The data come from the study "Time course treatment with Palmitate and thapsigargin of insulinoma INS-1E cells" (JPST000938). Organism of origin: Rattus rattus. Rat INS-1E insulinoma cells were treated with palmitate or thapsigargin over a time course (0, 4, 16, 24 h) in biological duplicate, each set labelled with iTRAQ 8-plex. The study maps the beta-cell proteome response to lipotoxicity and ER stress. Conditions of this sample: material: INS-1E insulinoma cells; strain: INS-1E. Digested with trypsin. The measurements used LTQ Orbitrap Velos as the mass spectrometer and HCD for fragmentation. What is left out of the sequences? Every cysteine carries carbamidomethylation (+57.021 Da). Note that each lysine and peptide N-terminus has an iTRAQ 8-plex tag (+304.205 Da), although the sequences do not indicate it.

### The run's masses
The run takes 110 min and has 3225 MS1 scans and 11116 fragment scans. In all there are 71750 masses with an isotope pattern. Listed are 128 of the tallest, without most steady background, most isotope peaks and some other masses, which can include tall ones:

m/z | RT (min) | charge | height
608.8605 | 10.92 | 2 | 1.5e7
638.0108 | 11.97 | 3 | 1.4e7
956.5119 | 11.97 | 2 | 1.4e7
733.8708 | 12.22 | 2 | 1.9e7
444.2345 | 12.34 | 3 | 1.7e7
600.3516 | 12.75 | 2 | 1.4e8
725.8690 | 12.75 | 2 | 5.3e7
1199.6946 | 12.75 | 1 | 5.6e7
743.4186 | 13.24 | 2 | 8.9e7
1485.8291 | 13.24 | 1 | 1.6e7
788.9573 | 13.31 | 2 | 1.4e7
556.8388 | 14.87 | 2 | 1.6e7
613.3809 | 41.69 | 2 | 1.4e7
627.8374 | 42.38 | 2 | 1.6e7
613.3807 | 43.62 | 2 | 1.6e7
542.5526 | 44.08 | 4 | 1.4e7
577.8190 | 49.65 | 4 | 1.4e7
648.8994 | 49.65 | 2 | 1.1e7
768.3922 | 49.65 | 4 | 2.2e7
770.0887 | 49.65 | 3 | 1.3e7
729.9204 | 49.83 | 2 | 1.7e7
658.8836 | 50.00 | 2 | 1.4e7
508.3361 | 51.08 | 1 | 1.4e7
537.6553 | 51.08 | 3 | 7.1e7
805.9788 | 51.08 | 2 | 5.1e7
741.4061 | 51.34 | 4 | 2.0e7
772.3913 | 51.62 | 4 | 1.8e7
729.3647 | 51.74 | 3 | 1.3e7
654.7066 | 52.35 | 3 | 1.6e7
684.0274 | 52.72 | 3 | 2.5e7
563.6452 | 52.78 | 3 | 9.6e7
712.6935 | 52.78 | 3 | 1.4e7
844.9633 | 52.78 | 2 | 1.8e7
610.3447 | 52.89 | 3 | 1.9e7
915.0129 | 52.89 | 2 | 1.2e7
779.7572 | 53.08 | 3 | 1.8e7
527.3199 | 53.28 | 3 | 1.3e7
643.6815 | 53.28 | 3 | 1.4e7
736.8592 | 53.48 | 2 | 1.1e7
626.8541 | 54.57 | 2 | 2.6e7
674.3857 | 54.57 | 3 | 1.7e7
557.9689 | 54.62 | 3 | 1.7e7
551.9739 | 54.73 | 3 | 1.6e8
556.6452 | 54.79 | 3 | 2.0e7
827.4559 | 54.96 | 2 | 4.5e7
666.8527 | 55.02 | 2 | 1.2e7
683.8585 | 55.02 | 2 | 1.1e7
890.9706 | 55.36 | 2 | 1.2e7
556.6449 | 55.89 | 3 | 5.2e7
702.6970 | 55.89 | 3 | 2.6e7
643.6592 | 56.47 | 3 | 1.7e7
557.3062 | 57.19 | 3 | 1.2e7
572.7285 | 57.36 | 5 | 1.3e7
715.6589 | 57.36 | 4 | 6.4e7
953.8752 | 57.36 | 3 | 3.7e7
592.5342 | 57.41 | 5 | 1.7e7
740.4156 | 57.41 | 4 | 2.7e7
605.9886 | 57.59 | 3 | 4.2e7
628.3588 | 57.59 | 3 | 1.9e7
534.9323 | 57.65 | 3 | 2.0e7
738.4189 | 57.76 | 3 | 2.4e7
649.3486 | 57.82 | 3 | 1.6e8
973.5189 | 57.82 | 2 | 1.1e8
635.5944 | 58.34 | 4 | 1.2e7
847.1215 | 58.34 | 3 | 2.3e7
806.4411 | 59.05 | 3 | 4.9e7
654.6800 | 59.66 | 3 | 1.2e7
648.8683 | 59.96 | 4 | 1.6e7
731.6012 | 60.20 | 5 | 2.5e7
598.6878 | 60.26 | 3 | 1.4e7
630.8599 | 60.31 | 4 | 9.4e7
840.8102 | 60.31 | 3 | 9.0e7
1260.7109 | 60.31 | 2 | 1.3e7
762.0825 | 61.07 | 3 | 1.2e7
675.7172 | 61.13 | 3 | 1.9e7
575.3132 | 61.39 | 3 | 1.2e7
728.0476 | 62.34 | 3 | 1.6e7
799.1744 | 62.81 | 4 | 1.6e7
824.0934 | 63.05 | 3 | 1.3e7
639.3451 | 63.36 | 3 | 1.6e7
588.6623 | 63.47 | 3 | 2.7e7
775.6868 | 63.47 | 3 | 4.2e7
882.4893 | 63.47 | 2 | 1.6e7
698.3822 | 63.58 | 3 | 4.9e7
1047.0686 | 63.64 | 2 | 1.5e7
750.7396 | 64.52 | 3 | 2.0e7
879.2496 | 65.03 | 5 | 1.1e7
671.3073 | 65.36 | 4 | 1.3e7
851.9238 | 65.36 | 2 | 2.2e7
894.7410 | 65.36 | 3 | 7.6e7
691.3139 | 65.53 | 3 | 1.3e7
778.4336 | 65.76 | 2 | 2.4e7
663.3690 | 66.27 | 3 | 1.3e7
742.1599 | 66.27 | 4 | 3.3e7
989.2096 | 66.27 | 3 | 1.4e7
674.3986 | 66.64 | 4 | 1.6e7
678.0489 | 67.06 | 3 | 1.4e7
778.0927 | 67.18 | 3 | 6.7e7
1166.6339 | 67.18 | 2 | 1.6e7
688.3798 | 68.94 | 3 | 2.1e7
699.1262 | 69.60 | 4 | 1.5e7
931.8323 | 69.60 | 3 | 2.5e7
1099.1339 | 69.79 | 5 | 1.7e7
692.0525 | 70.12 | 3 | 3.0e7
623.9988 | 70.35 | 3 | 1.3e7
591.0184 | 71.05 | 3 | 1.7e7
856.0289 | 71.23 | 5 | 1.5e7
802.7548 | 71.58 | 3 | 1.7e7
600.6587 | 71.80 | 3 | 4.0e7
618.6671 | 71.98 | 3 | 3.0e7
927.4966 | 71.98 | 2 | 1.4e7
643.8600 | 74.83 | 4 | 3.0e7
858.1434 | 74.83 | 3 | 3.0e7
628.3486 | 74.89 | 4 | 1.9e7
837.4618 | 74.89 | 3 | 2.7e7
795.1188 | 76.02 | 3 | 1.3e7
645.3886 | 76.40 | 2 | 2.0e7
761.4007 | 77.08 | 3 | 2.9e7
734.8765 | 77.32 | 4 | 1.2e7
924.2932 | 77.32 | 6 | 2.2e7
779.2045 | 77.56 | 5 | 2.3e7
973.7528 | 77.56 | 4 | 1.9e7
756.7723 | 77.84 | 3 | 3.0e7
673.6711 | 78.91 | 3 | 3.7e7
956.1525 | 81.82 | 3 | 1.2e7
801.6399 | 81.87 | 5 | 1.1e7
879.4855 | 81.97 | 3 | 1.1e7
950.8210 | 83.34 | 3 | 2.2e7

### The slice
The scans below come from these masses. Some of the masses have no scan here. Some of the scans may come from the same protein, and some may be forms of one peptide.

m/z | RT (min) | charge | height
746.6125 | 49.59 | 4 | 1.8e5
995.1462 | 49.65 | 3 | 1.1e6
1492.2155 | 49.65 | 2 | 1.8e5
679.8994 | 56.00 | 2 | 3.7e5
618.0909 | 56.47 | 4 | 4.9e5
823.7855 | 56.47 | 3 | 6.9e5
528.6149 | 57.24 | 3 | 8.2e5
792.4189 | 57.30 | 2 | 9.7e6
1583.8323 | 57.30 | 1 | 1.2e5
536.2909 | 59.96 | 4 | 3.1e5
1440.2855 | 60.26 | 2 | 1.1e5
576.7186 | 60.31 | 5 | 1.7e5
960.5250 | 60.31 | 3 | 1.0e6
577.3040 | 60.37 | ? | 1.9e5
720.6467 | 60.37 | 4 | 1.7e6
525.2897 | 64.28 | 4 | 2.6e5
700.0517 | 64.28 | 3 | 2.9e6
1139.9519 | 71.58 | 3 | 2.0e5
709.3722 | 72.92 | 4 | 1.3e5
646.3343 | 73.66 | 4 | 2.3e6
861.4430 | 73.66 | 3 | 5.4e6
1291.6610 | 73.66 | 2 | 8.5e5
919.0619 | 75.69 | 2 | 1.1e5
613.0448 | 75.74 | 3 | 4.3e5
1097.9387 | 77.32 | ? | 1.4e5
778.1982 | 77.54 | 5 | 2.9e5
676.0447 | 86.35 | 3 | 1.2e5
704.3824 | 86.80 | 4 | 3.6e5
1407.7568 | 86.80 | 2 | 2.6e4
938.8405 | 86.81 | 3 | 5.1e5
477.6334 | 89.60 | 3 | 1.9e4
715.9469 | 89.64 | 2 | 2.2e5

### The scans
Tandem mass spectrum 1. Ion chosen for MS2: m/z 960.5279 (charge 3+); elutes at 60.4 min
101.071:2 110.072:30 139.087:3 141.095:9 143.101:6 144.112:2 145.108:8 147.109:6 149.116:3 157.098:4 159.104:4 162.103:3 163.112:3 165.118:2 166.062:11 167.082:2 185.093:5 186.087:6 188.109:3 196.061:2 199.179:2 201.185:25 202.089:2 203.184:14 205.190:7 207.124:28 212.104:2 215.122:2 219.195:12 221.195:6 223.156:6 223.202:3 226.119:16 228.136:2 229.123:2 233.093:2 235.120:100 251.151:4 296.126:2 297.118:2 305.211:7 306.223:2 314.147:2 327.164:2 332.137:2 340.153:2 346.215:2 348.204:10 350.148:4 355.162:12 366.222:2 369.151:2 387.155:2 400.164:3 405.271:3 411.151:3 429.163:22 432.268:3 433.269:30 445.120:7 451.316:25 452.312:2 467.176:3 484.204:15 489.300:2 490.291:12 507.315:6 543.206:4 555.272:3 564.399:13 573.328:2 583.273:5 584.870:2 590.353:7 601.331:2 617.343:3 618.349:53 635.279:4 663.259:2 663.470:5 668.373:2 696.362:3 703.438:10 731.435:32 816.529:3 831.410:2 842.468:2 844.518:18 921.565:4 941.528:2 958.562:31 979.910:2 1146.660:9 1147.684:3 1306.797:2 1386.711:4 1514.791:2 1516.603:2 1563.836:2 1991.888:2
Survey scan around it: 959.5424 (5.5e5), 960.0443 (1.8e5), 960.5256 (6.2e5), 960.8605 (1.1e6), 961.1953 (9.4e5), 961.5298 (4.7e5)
Best match: QGQIINPSEDPHLPQEEVLK [99%]
Labelled peaks: 101.071 (imm Q); 110.072 (imm H); 305.211 (cleaved tag); 348.204 (internal PHL); 350.148 (internal DPH); 355.162 (internal PQE); 387.155 (internal QEE); 405.271 (a1+); 429.163 (internal PSED); 433.269 (b1+); 451.316 (y1+); 452.312 (y1+ isotope); 484.204 (internal PQEE); 490.291 (b2+); 564.399 (y2+); 583.273 (internal PQEEV); 590.353 (a3+); 601.331 (b3-NH3+); 618.349 (b3+); 663.470 (y3+); 696.362 (internal PQEEVL); 703.438 (a4+); 731.435 (b4+); 816.529 (a5+); 844.518 (b5+); 941.528 (b6-NH3+); 958.562 (b6+); 1146.660 (y7+); 1386.711 (b10+)

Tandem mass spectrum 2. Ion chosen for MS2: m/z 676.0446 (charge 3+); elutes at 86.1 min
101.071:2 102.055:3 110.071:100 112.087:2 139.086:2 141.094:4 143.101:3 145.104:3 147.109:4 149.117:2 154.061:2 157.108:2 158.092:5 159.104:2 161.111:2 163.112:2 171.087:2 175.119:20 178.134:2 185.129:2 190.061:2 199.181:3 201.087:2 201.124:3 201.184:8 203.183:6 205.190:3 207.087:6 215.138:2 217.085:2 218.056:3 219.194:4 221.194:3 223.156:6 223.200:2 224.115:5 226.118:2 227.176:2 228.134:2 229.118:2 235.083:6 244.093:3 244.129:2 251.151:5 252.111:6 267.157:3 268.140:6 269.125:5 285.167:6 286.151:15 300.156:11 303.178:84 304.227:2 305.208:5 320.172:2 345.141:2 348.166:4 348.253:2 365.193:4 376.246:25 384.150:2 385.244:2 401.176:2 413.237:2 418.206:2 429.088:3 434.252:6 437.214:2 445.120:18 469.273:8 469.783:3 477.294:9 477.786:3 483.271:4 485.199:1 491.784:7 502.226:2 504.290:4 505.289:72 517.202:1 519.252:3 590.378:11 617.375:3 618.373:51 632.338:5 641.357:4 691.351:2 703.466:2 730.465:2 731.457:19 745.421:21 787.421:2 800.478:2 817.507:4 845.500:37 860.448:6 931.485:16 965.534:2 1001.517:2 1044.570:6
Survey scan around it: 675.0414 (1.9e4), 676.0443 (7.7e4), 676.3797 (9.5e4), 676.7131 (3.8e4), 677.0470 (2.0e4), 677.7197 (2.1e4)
Best match: AEIINHLADLLTDQR [99%]
Labelled peaks: 101.071 (imm Q); 102.055 (imm E); 110.071 (imm H); 112.087 (imm R-NH3); 157.108 (y1-H2O+); 158.092 (y1-NH3+); 175.119 (y1+); 185.129 (internal LA); 199.181 (internal II-CO); 201.124 (internal DL-CO); 215.138 (internal LT); 217.085 (internal TD); 223.156 (internal HL-CO); 224.115 (internal NH-CO); 227.176 (internal II); 228.134 (internal IN); 229.118 (internal DL); 244.093 (internal DQ); 251.151 (internal HL); 252.111 (internal NH); 285.167 (y2-H2O+); 286.151 (y2-NH3+); 300.156 (internal LAD); 303.178 (y2+); 305.208 (cleaved tag); 345.141 (internal TDQ); 348.253 (a1+); 365.193 (internal INH); 376.246 (b1+); 401.176 (y3-NH3+); 413.237 (internal LADL); 418.206 (y3+); 437.214 (internal HLAD); 477.294 (a2+); 483.271 (b6-NH3++); 491.784 (b6++); 502.226 (y4-NH3+); 505.289 (b2+); 519.252 (y4+); 590.378 (a3+); 618.373 (b3+); 632.338 (y5+); 641.357 (b9++); 703.466 (a4+); 731.457 (b4+); 745.421 (y6+); 817.507 (a5+); 845.500 (b5+); 860.448 (y7+); 931.485 (y8+); 965.534 (b6-NH3+); 1044.570 (y9+)

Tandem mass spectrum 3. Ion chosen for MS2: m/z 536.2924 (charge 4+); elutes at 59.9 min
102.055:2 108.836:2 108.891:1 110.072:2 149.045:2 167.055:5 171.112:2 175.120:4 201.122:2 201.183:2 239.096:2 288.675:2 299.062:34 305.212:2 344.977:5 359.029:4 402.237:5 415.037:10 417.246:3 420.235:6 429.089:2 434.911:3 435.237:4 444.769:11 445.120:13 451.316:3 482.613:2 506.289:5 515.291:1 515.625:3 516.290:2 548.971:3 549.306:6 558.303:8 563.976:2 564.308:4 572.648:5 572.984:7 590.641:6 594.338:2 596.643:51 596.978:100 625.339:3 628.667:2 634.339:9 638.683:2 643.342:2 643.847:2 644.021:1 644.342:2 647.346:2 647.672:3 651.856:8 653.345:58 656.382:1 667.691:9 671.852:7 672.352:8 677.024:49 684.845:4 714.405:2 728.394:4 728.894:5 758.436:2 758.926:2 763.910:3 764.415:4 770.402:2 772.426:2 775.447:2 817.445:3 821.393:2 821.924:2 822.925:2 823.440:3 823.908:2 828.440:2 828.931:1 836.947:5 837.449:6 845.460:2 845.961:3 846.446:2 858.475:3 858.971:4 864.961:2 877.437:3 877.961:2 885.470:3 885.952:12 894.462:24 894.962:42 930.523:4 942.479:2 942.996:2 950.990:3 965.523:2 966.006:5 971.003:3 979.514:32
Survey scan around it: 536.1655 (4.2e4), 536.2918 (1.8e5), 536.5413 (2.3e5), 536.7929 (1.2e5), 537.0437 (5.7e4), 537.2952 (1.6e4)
Best match: not identified

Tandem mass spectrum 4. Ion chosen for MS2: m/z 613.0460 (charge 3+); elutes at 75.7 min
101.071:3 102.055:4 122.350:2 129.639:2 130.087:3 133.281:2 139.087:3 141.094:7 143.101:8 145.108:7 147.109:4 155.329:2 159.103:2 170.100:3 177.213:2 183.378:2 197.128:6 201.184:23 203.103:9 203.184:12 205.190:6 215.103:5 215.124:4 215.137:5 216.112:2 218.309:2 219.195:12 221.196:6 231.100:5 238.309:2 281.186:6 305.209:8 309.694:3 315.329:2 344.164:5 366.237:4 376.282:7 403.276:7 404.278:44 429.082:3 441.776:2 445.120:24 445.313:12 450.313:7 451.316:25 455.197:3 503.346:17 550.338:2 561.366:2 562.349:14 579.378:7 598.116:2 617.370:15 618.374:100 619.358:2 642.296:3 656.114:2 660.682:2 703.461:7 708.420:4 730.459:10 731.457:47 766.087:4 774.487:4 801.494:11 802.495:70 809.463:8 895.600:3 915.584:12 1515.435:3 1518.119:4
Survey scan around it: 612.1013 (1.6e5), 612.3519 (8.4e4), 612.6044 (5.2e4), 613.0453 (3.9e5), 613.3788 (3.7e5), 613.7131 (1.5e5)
Best match: VVDLALLTEQK [99%]
Labelled peaks: 101.071 (imm Q); 102.055 (imm E); 197.128 (internal LT-H2O); 203.103 (internal TE-CO); 215.103 (internal VD); 215.137 (internal LT); 231.100 (internal TE); 305.209 (cleaved tag); 376.282 (a1+); 404.278 (b1+); 451.316 (y1+); 503.346 (b2+); 561.366 (y2-H2O+); 562.349 (y2-NH3+); 579.378 (y2+); 618.374 (b3+); 703.461 (a4+); 708.420 (y3+); 731.457 (b4+); 802.495 (b5+); 809.463 (y4+); 915.584 (b6+)

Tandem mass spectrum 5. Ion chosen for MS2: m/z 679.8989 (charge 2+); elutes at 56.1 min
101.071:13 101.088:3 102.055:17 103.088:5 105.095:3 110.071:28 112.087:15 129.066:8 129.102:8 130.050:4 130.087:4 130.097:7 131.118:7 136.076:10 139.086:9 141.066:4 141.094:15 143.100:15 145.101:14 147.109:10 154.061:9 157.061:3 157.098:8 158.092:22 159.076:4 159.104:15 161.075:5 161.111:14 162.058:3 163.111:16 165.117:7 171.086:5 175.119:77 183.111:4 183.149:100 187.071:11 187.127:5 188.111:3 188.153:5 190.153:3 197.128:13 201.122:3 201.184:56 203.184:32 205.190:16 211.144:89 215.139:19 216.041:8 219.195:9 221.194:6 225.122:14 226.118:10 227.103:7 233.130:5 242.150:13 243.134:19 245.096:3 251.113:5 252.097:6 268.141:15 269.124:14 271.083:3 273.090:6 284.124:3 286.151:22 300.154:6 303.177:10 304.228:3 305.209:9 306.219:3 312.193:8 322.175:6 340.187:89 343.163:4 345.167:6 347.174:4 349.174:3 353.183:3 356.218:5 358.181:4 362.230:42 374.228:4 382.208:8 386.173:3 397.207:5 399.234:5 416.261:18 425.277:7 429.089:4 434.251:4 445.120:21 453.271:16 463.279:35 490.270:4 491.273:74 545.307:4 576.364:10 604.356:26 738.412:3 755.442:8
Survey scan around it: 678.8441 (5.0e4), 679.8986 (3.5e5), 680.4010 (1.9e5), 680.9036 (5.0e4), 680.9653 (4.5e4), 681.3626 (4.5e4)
Best match: GEIPLELQR [99%]
Labelled peaks: 101.071 (imm Q); 102.055 (imm E); 112.087 (imm R-NH3); 158.092 (y1-NH3+); 175.119 (y1+); 286.151 (y2-NH3+); 303.177 (y2+); 305.209 (cleaved tag); 322.175 (internal EIP-H2O); 340.187 (internal EIP); 356.218 (internal LEL); 362.230 (b1+); 399.234 (y3-NH3+); 416.261 (y3+); 453.271 (internal EIPL); 463.279 (a2+); 490.270 (y8-H2O++); 491.273 (b2+); 545.307 (y4+); 576.364 (a3+); 604.356 (b3+); 738.412 (y6-NH3+); 755.442 (y6+)

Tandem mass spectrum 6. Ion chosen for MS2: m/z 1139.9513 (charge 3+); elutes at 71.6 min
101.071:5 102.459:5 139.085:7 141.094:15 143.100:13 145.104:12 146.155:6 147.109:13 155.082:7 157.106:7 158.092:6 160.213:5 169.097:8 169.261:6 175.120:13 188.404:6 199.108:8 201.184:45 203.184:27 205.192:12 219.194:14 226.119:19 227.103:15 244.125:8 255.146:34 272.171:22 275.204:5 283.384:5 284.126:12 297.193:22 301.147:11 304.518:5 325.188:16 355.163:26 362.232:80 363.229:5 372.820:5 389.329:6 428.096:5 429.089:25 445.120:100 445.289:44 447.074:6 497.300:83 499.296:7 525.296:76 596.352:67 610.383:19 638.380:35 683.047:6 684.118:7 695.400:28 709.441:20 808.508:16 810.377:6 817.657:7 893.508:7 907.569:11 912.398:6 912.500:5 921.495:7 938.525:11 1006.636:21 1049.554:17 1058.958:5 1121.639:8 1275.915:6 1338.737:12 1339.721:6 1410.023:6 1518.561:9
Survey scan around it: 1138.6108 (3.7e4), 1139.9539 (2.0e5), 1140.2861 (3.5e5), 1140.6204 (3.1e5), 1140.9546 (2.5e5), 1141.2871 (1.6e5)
Best match: GYLGPEQLPDCLKGCDVVVIPAGVPR [99%]
Labelled peaks: 101.071 (imm Q); 155.082 (internal GP); 157.106 (y1-H2O+); 158.092 (y1-NH3+); 169.097 (internal PA); 175.120 (y1+); 199.108 (internal PE-CO); 226.119 (internal PAG); 227.103 (internal PE); 255.146 (y2-NH3+); 272.171 (y2+); 284.126 (internal GPE); 325.188 (internal PAGV); 355.163 (internal PEQ); 362.232 (b1+); 363.229 (b1+ isotope); 497.300 (a2+); 499.296 (y5+); 525.296 (b2+); 596.352 (y6+); 610.383 (a3+); 638.380 (b3+); 695.400 (b4+); 709.441 (y7+); 808.508 (y8+); 893.508 (a6+); 907.569 (y9+); 921.495 (b6+); 1006.636 (y10+); 1049.554 (b7+)

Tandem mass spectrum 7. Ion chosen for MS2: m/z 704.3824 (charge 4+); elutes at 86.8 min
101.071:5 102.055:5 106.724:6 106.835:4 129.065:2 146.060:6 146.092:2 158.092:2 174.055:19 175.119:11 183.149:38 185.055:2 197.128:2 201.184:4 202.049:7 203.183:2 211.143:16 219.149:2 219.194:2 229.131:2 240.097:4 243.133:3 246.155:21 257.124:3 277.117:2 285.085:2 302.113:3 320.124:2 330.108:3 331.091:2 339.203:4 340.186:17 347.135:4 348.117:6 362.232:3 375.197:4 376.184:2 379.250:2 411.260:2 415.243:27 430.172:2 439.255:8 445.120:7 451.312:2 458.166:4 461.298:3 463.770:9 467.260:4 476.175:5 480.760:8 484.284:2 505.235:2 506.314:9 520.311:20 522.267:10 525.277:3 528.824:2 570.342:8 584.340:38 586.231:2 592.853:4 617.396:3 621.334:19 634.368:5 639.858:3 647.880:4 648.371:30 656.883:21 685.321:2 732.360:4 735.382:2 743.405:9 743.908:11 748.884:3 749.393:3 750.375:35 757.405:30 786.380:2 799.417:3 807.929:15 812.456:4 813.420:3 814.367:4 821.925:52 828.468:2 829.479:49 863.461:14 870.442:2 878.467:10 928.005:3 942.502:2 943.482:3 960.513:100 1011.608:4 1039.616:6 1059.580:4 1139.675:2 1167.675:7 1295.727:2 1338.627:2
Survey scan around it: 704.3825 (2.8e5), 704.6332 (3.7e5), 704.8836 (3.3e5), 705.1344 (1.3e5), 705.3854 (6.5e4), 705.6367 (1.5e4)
Best match: GVRPDPLQQW(+31.99)ELVPIEVFEAR [90%]
Labelled peaks: 101.071 (imm Q); 102.055 (imm E); 158.092 (y1-NH3+); 175.119 (y1+); 183.149 (internal PL-CO); 197.128 (internal VP); 211.143 (internal PL); 229.131 (y2-NH3+); 243.133 (internal EL); 246.155 (y2+); 257.124 (internal QQ); 277.117 (internal FE); 320.124 (internal W(+31.99)E-CO); 330.108 (internal W(+31.99)E-H2O); 339.203 (internal PLQ); 340.186 (internal PIE); 347.135 (internal QW(+31.99)); 348.117 (internal W(+31.99)E); 362.232 (b1+); 375.197 (y3+); 376.184 (internal EVF); 415.243 (b5++); 439.255 (internal ELVP); 458.166 (internal QW(+31.99)E-H2O); 461.298 (b2+); 463.770 (b6++); 467.260 (internal PLQQ); 476.175 (internal QW(+31.99)E); 480.760 (y8++); 505.235 (y4-NH3+); 520.311 (b7++); 522.267 (y4+); 584.340 (b8++); 617.396 (b3+); 621.334 (y5+); 639.858 (b9-NH3++); 648.371 (b9++); 685.321 (internal PLQQW(+31.99)); 732.360 (y6-H2O+); 748.884 (b10-NH3++); 749.393 (b10-NH3++ isotope); 750.375 (y6+); 757.405 (b10++); 812.456 (b5-NH3+); 813.420 (b11-NH3++); 814.367 (internal PLQQW(+31.99)E); 821.925 (b11++); 829.479 (b5+); 863.461 (y7+); 878.467 (b12++); 928.005 (b13++); 942.502 (y8-H2O+); 943.482 (y8-NH3+); 960.513 (y8+); 1011.608 (a7+); 1039.616 (b7+); 1059.580 (y9+); 1139.675 (a8+); 1167.675 (b8+); 1295.727 (b9+)

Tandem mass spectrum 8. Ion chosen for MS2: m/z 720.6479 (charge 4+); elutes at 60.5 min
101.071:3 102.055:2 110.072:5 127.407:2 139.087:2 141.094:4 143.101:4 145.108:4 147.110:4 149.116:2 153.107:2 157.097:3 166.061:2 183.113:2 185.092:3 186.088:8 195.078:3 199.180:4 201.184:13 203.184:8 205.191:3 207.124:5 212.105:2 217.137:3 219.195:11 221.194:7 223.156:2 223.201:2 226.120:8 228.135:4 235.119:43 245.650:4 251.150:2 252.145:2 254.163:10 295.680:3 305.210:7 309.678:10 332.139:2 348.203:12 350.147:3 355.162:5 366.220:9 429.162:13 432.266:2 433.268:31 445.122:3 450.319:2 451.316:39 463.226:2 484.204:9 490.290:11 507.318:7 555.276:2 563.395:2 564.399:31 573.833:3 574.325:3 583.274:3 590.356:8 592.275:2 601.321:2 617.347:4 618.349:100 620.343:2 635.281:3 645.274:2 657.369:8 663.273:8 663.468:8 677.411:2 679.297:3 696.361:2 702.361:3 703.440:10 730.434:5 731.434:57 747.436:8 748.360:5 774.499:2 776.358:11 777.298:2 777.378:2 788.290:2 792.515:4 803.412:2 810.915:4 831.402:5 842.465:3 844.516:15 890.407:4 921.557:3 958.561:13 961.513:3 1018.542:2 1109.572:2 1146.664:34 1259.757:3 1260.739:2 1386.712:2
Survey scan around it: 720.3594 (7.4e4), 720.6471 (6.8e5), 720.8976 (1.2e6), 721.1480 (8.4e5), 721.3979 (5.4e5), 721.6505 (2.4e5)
Same neutral mass as scan 1, at another charge and at about the same time. Recurring here: scan 1's b4+, b5+, b6+, b10+, y1+, y2+, y3+ and y7+.
Best match: QGQIINPSEDPHLPQEEVLK [99%]
Labelled peaks: 101.071 (imm Q); 102.055 (imm E); 110.072 (imm H); 157.097 (internal PS-CO); 185.092 (internal PS); 186.088 (internal GQ); 207.124 (internal PH-CO); 212.105 (internal NP); 223.156 (internal HL-CO); 226.120 (internal PQ); 228.135 (internal IN); 235.119 (internal PH); 251.150 (internal HL); 305.210 (cleaved tag); 348.203 (internal PHL); 350.147 (internal DPH); 355.162 (internal PQE); 429.162 (internal PSED); 433.268 (b1+); 451.316 (y1+); 463.226 (internal DPHL); 484.204 (internal PQEE); 490.290 (b2+); 564.399 (y2+); 573.833 (y7++); 574.325 (y7++ isotope); 583.274 (internal PQEEV); 590.356 (a3+); 601.321 (b3-NH3+); 618.349 (b3+); 663.273 (internal PSEDPH); 663.468 (y3+); 696.361 (internal PQEEVL); 702.361 (internal PHLPQE); 703.440 (a4+); 731.434 (b4+); 747.436 (y10++); 774.499 (y4-H2O+); 792.515 (y4+); 810.915 (b12++); 844.516 (b5+); 921.557 (y5+); 958.561 (b6+); 961.513 (y14++); 1018.542 (y15++); 1146.664 (y7+); 1259.757 (y8+); 1260.739 (y8+ isotope); 1386.712 (b10+)

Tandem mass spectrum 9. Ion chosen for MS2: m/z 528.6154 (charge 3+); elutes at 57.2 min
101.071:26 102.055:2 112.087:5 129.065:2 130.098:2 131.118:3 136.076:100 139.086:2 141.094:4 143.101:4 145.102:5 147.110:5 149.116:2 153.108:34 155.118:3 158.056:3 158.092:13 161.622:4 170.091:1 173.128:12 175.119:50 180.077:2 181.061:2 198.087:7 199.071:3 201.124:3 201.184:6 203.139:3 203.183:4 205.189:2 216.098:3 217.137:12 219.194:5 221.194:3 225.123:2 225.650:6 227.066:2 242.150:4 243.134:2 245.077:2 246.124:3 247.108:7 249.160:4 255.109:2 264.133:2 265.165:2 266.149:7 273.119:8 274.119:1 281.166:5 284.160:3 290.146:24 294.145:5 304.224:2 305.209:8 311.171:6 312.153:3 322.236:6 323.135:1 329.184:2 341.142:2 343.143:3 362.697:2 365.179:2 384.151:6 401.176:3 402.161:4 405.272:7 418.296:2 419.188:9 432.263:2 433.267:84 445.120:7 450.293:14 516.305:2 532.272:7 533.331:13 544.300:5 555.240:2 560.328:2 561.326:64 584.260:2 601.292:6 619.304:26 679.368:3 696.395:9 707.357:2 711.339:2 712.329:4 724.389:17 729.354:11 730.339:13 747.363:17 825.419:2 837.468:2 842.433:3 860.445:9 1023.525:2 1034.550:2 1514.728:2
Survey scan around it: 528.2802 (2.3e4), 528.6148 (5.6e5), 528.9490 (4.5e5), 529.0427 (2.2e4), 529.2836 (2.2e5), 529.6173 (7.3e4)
Best match: QQYLQSIEDR [99%]
Labelled peaks: 101.071 (imm Q); 102.055 (imm E); 112.087 (imm R-NH3); 136.076 (imm Y); 158.092 (y1-NH3+); 173.128 (internal SI-CO); 175.119 (y1+); 198.087 (internal QS-H2O); 201.124 (internal SI); 216.098 (internal QS); 225.123 (internal IE-H2O); 227.066 (internal ED-H2O); 242.150 (internal LQ); 243.134 (internal IE); 245.077 (internal ED); 273.119 (y2-NH3+); 274.119 (y2-NH3+ isotope); 290.146 (y2+); 305.209 (cleaved tag); 311.171 (internal LQS-H2O); 329.184 (internal LQS); 365.179 (y6-H2O++); 401.176 (y3-H2O+); 402.161 (y3-NH3+); 405.272 (a1+); 419.188 (y3+); 433.267 (b1+); 532.272 (y4+); 533.331 (a2+); 544.300 (b2-NH3+); 561.326 (b2+); 601.292 (y5-H2O+); 619.304 (y5+); 696.395 (a3+); 724.389 (b3+); 729.354 (y6-H2O+); 730.339 (y6-NH3+); 747.363 (y6+); 842.433 (y7-H2O+); 860.445 (y7+); 1034.550 (b6-H2O+)

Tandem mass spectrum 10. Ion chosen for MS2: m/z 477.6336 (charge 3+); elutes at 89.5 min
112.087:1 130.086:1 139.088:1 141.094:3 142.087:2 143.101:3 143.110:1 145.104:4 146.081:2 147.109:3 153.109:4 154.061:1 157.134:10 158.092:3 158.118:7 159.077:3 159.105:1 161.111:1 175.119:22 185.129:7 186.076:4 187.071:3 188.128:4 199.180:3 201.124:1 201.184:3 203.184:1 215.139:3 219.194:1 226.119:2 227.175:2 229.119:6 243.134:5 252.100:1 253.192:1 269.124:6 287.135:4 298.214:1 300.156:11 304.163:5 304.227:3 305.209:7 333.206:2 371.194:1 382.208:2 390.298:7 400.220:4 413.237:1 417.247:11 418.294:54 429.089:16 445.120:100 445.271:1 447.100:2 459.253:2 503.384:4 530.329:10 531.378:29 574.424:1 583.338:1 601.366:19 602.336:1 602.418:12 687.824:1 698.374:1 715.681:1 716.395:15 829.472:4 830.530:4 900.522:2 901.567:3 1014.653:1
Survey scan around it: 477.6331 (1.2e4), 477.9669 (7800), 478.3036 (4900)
Best match: LLALDALLER [99%]
Labelled peaks: 112.087 (imm R-NH3); 157.134 (internal LA-CO); 158.092 (y1-NH3+); 159.077 (internal DA-CO); 175.119 (y1+); 185.129 (internal LA); 187.071 (internal DA); 199.180 (internal LL-CO); 201.124 (internal LD-CO); 215.139 (internal LE-CO); 227.175 (internal LL); 229.119 (internal LD); 243.134 (internal LE); 287.135 (y2-NH3+); 298.214 (internal LAL); 300.156 (internal ALD); 304.163 (y2+); 305.209 (cleaved tag); 371.194 (internal ALDA); 390.298 (a1+); 400.220 (y3-NH3+); 413.237 (internal LALD); 417.247 (y3+); 418.294 (b1+); 503.384 (a2+); 530.329 (y4+); 531.378 (b2+); 574.424 (a3+); 601.366 (y5+); 602.418 (b3+); 716.395 (y6+); 829.472 (y7+); 830.530 (b5+); 900.522 (y8+); 901.567 (b6+); 1014.653 (b7+)

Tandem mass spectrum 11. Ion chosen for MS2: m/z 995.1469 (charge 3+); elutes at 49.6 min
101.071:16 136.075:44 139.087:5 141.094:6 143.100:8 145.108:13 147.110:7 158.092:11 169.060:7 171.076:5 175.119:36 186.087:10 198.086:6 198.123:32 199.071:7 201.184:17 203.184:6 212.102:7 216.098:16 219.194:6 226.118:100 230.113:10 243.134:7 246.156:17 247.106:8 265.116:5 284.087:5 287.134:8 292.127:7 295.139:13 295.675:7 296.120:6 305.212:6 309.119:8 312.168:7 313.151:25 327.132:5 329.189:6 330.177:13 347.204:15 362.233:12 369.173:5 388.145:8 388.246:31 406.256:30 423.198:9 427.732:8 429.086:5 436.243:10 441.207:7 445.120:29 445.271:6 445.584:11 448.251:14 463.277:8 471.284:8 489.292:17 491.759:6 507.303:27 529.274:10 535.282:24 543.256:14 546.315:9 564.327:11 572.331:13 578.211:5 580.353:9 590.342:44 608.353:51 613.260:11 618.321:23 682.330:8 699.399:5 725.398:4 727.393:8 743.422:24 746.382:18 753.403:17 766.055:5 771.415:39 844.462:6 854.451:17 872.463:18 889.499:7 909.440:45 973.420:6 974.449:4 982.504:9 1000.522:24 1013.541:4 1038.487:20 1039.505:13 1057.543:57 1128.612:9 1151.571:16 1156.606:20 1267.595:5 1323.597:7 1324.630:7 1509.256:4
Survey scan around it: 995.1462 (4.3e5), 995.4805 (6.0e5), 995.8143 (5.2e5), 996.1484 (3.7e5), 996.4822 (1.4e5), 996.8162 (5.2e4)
Best match: TTTYTQGVPQSQGDLEYQM(+15.99)STTAR [99%]
Labelled peaks: 101.071 (imm Q); 136.075 (imm Y); 158.092 (y1-NH3+); 175.119 (y1+); 186.087 (internal QG); 198.086 (internal QS-H2O); 198.123 (internal PQ-CO); 212.102 (internal TQ-H2O); 216.098 (internal QS); 226.118 (internal PQ); 230.113 (internal TQ); 243.134 (internal LE); 246.156 (y2+); 247.106 (internal TY-H2O); 265.116 (internal TY); 287.134 (internal TQG); 292.127 (internal YQ); 295.139 (internal PQS-H2O); 305.212 (cleaved tag); 313.151 (internal PQS); 329.189 (y3-H2O+); 330.177 (y3-NH3+); 347.204 (y3+); 388.145 (internal SQGD); 406.256 (b1+); 441.207 (internal PQSQ); 448.251 (y4+); 489.292 (b2-H2O+); 507.303 (b2+); 535.282 (y5+); 580.353 (a3+); 590.342 (b3-H2O+); 608.353 (b3+); 613.260 (internal PQSQGD); 618.321 (y6-CH4SO+); 743.422 (a4+); 746.382 (y7-CH4SO+); 753.403 (b4-H2O+); 771.415 (b4+); 844.462 (a5+); 854.451 (b5-H2O+); 872.463 (b5+); 909.440 (y8-CH4SO+); 982.504 (b6-H2O+); 1000.522 (b6+); 1038.487 (y9-CH4SO+); 1039.505 (y9-CH4SO+ isotope); 1057.543 (b7+); 1128.612 (a8+); 1151.571 (y10-CH4SO+); 1156.606 (b8+); 1323.597 (y12-CH4SO+)

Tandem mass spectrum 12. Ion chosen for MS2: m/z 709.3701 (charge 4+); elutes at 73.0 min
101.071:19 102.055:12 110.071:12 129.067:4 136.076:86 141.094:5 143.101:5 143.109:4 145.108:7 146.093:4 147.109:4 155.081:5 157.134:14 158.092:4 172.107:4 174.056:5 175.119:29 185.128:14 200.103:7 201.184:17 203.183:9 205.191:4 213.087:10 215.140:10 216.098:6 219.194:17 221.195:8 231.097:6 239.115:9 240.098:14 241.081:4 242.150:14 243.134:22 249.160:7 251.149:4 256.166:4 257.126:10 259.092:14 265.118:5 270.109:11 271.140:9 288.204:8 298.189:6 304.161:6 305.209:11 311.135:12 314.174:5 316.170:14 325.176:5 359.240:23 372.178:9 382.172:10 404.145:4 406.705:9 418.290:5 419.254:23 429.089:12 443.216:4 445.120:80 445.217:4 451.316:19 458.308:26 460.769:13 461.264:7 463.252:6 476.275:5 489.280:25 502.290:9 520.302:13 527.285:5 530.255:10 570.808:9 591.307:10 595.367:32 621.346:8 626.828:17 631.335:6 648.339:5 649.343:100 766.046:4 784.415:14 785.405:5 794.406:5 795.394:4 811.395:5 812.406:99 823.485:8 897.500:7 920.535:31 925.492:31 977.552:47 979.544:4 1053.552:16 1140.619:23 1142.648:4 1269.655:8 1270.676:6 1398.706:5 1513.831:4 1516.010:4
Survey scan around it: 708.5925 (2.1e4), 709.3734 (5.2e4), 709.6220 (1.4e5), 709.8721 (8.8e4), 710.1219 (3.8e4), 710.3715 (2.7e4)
Best match: NTEYLQQAALEEYGPDLHVALR [99%]
Labelled peaks: 101.071 (imm Q); 102.055 (imm E); 110.071 (imm H); 136.076 (imm Y); 155.081 (internal GP); 157.134 (internal AL-CO); 158.092 (y1-NH3+); 172.107 (internal QA-CO); 175.119 (y1+); 185.128 (internal AL); 200.103 (internal QA); 213.087 (internal PD); 215.140 (internal LE-CO); 231.097 (internal TE); 241.081 (internal EE-H2O); 242.150 (internal LQ); 243.134 (internal LE); 251.149 (internal LH); 256.166 (internal AAL); 257.126 (internal QQ); 259.092 (internal EE); 270.109 (internal GPD); 271.140 (internal QAA); 288.204 (y2+); 298.189 (y5++); 305.209 (cleaved tag); 314.174 (internal ALE); 359.240 (y3+); 372.178 (internal LEE); 419.254 (b1+); 443.216 (internal ALEE); 458.308 (y4+); 460.769 (y8++); 461.264 (y8++ isotope); 489.280 (y9++); 502.290 (b2-H2O+); 520.302 (b2+); 570.808 (y10++); 595.367 (y5+); 621.346 (a3+); 626.828 (y11-NH3++); 631.335 (b3-H2O+); 649.343 (b3+); 784.415 (a4+); 785.405 (a4+ isotope); 794.406 (b4-H2O+); 795.394 (b4-NH3+); 812.406 (b4+); 823.485 (y7+); 897.500 (a5+); 920.535 (y8+); 925.492 (b5+); 977.552 (y9+); 1053.552 (b6+); 1140.619 (y10+); 1269.655 (y11+); 1270.676 (y11+ isotope); 1398.706 (y12+)

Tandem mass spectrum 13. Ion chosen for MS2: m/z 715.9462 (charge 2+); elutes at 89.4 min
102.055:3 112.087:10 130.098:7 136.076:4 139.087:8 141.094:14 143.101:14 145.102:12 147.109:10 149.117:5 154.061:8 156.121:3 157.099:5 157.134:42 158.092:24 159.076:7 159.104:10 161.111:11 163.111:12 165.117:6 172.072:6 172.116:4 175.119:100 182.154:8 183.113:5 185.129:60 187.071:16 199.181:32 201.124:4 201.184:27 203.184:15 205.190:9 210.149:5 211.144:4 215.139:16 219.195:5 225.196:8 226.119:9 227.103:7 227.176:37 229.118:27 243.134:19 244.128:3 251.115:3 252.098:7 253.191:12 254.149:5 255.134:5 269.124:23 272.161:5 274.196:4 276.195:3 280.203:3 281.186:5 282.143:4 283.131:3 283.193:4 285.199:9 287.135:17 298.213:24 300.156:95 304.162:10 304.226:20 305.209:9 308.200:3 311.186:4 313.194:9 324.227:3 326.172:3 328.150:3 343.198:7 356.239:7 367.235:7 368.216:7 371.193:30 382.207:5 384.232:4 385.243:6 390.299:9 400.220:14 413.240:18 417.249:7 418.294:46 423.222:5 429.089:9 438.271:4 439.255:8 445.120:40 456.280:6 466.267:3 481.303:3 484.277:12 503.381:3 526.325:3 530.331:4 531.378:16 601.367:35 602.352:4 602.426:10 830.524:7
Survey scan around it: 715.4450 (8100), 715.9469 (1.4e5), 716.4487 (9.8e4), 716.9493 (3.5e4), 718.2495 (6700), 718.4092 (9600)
The same neutral mass as scan 10, in a different charge state and at about the same time. Recurring here: that scan's b2+, b3+, b5+, y1+, y2+, y3+, y4+ and y5+.
Best match: LLALDALLER [99%]
Labelled peaks: 102.055 (imm E); 112.087 (imm R-NH3); 158.092 (y1-NH3+); 175.119 (y1+); 287.135 (y2-NH3+); 298.213 (internal LAL); 300.156 (internal ALD); 304.162 (y2+); 305.209 (cleaved tag); 371.193 (internal ALDA); 390.299 (a1+); 400.220 (y3-NH3+); 413.240 (internal LALD); 417.249 (y3+); 418.294 (b1+); 503.381 (a2+); 530.331 (y4+); 531.378 (b2+); 601.367 (y5+); 602.426 (b3+); 830.524 (b5+)

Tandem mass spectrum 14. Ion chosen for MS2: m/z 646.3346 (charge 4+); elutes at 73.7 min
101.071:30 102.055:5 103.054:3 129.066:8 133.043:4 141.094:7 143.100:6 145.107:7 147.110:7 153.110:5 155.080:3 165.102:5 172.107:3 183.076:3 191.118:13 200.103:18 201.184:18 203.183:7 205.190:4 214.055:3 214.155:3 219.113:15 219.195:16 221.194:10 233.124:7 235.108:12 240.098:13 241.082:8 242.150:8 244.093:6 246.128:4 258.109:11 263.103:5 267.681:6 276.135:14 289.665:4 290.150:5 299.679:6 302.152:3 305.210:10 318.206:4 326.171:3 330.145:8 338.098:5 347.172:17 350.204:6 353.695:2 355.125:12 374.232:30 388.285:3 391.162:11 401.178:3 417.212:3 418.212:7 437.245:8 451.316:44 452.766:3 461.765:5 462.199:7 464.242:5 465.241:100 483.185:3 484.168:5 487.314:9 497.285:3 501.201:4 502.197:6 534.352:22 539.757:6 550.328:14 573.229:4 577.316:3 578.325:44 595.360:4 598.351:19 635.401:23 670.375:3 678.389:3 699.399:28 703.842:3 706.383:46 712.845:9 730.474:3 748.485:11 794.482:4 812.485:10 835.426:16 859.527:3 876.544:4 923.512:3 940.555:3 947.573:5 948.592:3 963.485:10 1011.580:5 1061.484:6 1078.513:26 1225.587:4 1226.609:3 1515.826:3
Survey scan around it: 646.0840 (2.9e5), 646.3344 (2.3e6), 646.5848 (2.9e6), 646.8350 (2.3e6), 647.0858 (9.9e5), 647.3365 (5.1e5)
Best match: CIQEQDFQAFAQLTM(+15.99)K [99%]
Labelled peaks: 101.071 (imm Q); 102.055 (imm E); 133.043 (imm C(cam)); 172.107 (internal QA-CO); 191.118 (internal AF-CO); 200.103 (internal QA); 214.155 (internal IQ-CO); 219.113 (internal AF); 235.108 (internal DF-CO); 240.098 (internal QE-H2O); 242.150 (internal IQ); 244.093 (internal QD); 258.109 (internal QE); 263.103 (internal DF); 267.681 (y2-CH4SO++); 276.135 (internal FQ); 290.150 (internal AFA); 299.679 (y2++); 305.210 (cleaved tag); 318.206 (y3-CH4SO++); 347.172 (internal FQA); 350.204 (y3++); 391.162 (internal QDF); 418.212 (internal QAFA); 437.245 (a1+); 451.316 (y1+); 461.765 (y5-H2O++); 462.199 (internal DFQA); 465.241 (b1+); 497.285 (y6-H2O++); 534.352 (y2-CH4SO+); 550.328 (a2+); 578.325 (b2+); 598.351 (y2+); 635.401 (y3-CH4SO+); 670.375 (y9-H2O++); 678.389 (a3+); 699.399 (y3+); 706.383 (b3+); 748.485 (y4-CH4SO+); 794.482 (y4-H2O+); 812.485 (y4+); 835.426 (b4+); 876.544 (y5-CH4SO+); 923.512 (y5-NH3+); 947.573 (y6-CH4SO+); 948.592 (y6-CH4SO+ isotope); 963.485 (b5+); 1011.580 (y6+); 1061.484 (b6-NH3+); 1078.513 (b6+); 1225.587 (b7+); 1226.609 (b7+ isotope)

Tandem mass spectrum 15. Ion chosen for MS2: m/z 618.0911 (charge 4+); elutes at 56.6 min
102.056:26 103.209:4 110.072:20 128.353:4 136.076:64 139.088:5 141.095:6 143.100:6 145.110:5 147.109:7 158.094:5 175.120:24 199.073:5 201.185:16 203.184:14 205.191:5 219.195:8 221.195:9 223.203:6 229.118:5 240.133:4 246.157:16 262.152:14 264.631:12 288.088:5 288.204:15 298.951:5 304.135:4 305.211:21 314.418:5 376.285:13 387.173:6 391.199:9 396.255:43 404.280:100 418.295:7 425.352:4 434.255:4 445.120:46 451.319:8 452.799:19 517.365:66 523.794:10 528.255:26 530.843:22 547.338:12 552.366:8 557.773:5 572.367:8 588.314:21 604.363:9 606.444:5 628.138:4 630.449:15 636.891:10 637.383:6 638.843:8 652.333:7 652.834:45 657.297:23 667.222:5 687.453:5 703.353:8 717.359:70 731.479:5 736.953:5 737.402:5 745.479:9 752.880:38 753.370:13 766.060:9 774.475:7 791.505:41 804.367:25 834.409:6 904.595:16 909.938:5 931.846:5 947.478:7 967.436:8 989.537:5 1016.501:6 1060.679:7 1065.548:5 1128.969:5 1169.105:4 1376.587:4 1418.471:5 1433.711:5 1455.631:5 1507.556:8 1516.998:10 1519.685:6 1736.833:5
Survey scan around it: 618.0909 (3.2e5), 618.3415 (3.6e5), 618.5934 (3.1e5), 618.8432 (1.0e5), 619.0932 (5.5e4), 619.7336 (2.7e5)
Best match: VILDGDSEEM(+15.99)GVIPSKR [99%]
Labelled peaks: 102.056 (imm E); 158.094 (y1-NH3+); 175.120 (y1+); 288.088 (internal DGD); 304.135 (internal M(+15.99)GV); 305.211 (cleaved tag); 376.285 (a1+); 396.255 (y4++); 404.280 (b1+); 452.799 (y5++); 517.365 (b2+); 530.843 (y7++); 572.367 (y8-CH4SO++); 604.363 (y8++); 630.449 (b3+); 745.479 (b4+); 774.475 (y4-NH3+); 791.505 (y4+); 904.595 (y5+); 1060.679 (y7+)

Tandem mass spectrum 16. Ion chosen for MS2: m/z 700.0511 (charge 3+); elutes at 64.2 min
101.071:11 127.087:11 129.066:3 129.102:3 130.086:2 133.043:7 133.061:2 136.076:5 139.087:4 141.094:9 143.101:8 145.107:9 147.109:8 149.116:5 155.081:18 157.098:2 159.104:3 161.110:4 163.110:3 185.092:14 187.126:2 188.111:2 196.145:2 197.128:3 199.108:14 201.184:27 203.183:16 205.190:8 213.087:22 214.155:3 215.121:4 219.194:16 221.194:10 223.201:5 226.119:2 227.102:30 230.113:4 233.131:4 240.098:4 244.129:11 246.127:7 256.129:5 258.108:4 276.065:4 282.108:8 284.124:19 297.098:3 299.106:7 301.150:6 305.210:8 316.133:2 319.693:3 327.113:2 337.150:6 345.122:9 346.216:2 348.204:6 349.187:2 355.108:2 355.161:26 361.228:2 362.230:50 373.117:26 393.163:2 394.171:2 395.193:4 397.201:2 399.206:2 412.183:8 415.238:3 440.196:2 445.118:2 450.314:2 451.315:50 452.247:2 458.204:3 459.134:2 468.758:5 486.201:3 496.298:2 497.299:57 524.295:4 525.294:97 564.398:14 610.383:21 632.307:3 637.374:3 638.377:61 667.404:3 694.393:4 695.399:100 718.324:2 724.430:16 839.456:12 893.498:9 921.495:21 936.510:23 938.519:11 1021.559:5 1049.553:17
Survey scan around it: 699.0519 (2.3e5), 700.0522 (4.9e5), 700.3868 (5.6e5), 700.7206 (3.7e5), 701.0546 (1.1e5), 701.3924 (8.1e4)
Relative to scan 6, this peptide measures about 1319.70 Da lighter. Recurring here: that scan's b1+, b2+, b3+, b4+, b6+ and b7+.
Best match: GYLGPEQLPDCLK [99%]
Labelled peaks: 101.071 (imm Q); 127.087 (internal GP-CO); 133.043 (imm C(cam)); 136.076 (imm Y); 155.081 (internal GP); 185.092 (internal PD-CO); 199.108 (internal PE-CO); 213.087 (internal PD); 227.102 (internal PE); 230.113 (internal EQ-CO); 240.098 (internal EQ-H2O); 258.108 (internal EQ); 276.065 (internal DC); 284.124 (internal GPE); 305.210 (cleaved tag); 337.150 (internal PEQ-H2O); 355.161 (internal PEQ); 362.230 (b1+); 373.117 (internal PDC); 397.201 (internal LGPE); 412.183 (internal GPEQ); 451.315 (y1+); 468.758 (y5++); 486.201 (internal LPDC); 497.299 (a2+); 525.294 (b2+); 564.398 (y2+); 610.383 (a3+); 638.377 (b3+); 667.404 (a4+); 695.399 (b4+); 724.430 (y3+); 839.456 (y4+); 893.498 (a6+); 921.495 (b6+); 936.510 (y5+); 1021.559 (a7+); 1049.553 (b7+)

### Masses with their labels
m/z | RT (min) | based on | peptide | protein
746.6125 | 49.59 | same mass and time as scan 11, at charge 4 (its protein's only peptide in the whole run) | TTTYTQGVPQSQGDLEYQM(+15.99)STTAR | Jup (rests on one peptide)
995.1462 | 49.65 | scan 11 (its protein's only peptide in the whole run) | TTTYTQGVPQSQGDLEYQM(+15.99)STTAR | Jup (rests on one peptide)
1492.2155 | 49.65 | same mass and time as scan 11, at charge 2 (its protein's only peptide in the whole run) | TTTYTQGVPQSQGDLEYQM(+15.99)STTAR | Jup (rests on one peptide)
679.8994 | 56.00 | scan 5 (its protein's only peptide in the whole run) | GEIPLELQR | Ubxn2b (rests on one peptide)
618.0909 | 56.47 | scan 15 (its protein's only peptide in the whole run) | VILDGDSEEM(+15.99)GVIPSKR | Dlg2 (rests on one peptide)
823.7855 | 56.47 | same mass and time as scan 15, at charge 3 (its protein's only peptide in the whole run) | VILDGDSEEM(+15.99)GVIPSKR | Dlg2 (rests on one peptide)
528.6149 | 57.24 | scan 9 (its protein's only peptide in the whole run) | QQYLQSIEDR | Sdhb (rests on one peptide)
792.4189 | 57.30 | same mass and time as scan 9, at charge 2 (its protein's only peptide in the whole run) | QQYLQSIEDR | Sdhb (rests on one peptide)
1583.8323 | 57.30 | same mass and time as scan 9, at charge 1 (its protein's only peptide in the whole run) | QQYLQSIEDR | Sdhb (rests on one peptide)
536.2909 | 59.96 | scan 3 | unknown | -
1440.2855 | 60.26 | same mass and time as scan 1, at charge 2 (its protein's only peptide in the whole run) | QGQIINPSEDPHLPQEEVLK | Bckdha (rests on one peptide)
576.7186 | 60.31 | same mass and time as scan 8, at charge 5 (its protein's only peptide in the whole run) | QGQIINPSEDPHLPQEEVLK | Bckdha (rests on one peptide)
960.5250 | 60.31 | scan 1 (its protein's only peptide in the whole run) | QGQIINPSEDPHLPQEEVLK | Bckdha (rests on one peptide)
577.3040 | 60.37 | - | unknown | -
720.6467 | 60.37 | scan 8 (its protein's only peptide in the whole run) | QGQIINPSEDPHLPQEEVLK | Bckdha (rests on one peptide)
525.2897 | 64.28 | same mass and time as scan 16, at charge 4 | GYLGPEQLPDCLK | Mdh2
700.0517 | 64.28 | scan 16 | GYLGPEQLPDCLK | Mdh2
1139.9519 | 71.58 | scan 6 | GYLGPEQLPDCLKGCDVVVIPAGVPR | Mdh2
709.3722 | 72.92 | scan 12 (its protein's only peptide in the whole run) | NTEYLQQAALEEYGPDLHVALR | Snx14 (rests on one peptide)
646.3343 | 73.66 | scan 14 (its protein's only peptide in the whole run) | CIQEQDFQAFAQLTM(+15.99)K | Mvd (rests on one peptide)
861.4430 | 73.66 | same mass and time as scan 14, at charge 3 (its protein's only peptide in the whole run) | CIQEQDFQAFAQLTM(+15.99)K | Mvd (rests on one peptide)
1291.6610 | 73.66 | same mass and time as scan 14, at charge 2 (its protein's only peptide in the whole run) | CIQEQDFQAFAQLTM(+15.99)K | Mvd (rests on one peptide)
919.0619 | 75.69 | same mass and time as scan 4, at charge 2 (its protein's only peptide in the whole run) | VVDLALLTEQK | Fam193a (rests on one peptide)
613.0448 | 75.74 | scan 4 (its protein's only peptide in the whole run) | VVDLALLTEQK | Fam193a (rests on one peptide)
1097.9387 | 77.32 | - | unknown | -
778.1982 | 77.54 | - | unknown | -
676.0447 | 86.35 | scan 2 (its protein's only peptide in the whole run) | AEIINHLADLLTDQR | Aldh18a1 (rests on one peptide)
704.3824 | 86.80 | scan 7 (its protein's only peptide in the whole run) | GVRPDPLQQW(+31.99)ELVPIEVFEAR | Sbf1 (rests on one peptide)
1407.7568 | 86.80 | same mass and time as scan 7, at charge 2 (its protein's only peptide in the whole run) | GVRPDPLQQW(+31.99)ELVPIEVFEAR | Sbf1 (rests on one peptide)
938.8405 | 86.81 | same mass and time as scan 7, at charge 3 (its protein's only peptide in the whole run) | GVRPDPLQQW(+31.99)ELVPIEVFEAR | Sbf1 (rests on one peptide)
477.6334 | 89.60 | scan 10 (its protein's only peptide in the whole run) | LLALDALLER | Thada (rests on one peptide)
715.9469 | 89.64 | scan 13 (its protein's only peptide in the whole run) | LLALDALLER | Thada (rests on one peptide)

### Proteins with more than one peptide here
- Scans 6 and 16: 2 peptides of Malate dehydrogenase, mitochondrial (Mdh2, P04636, Rattus norvegicus). These scans cover residues 79-104 of its 338 residues.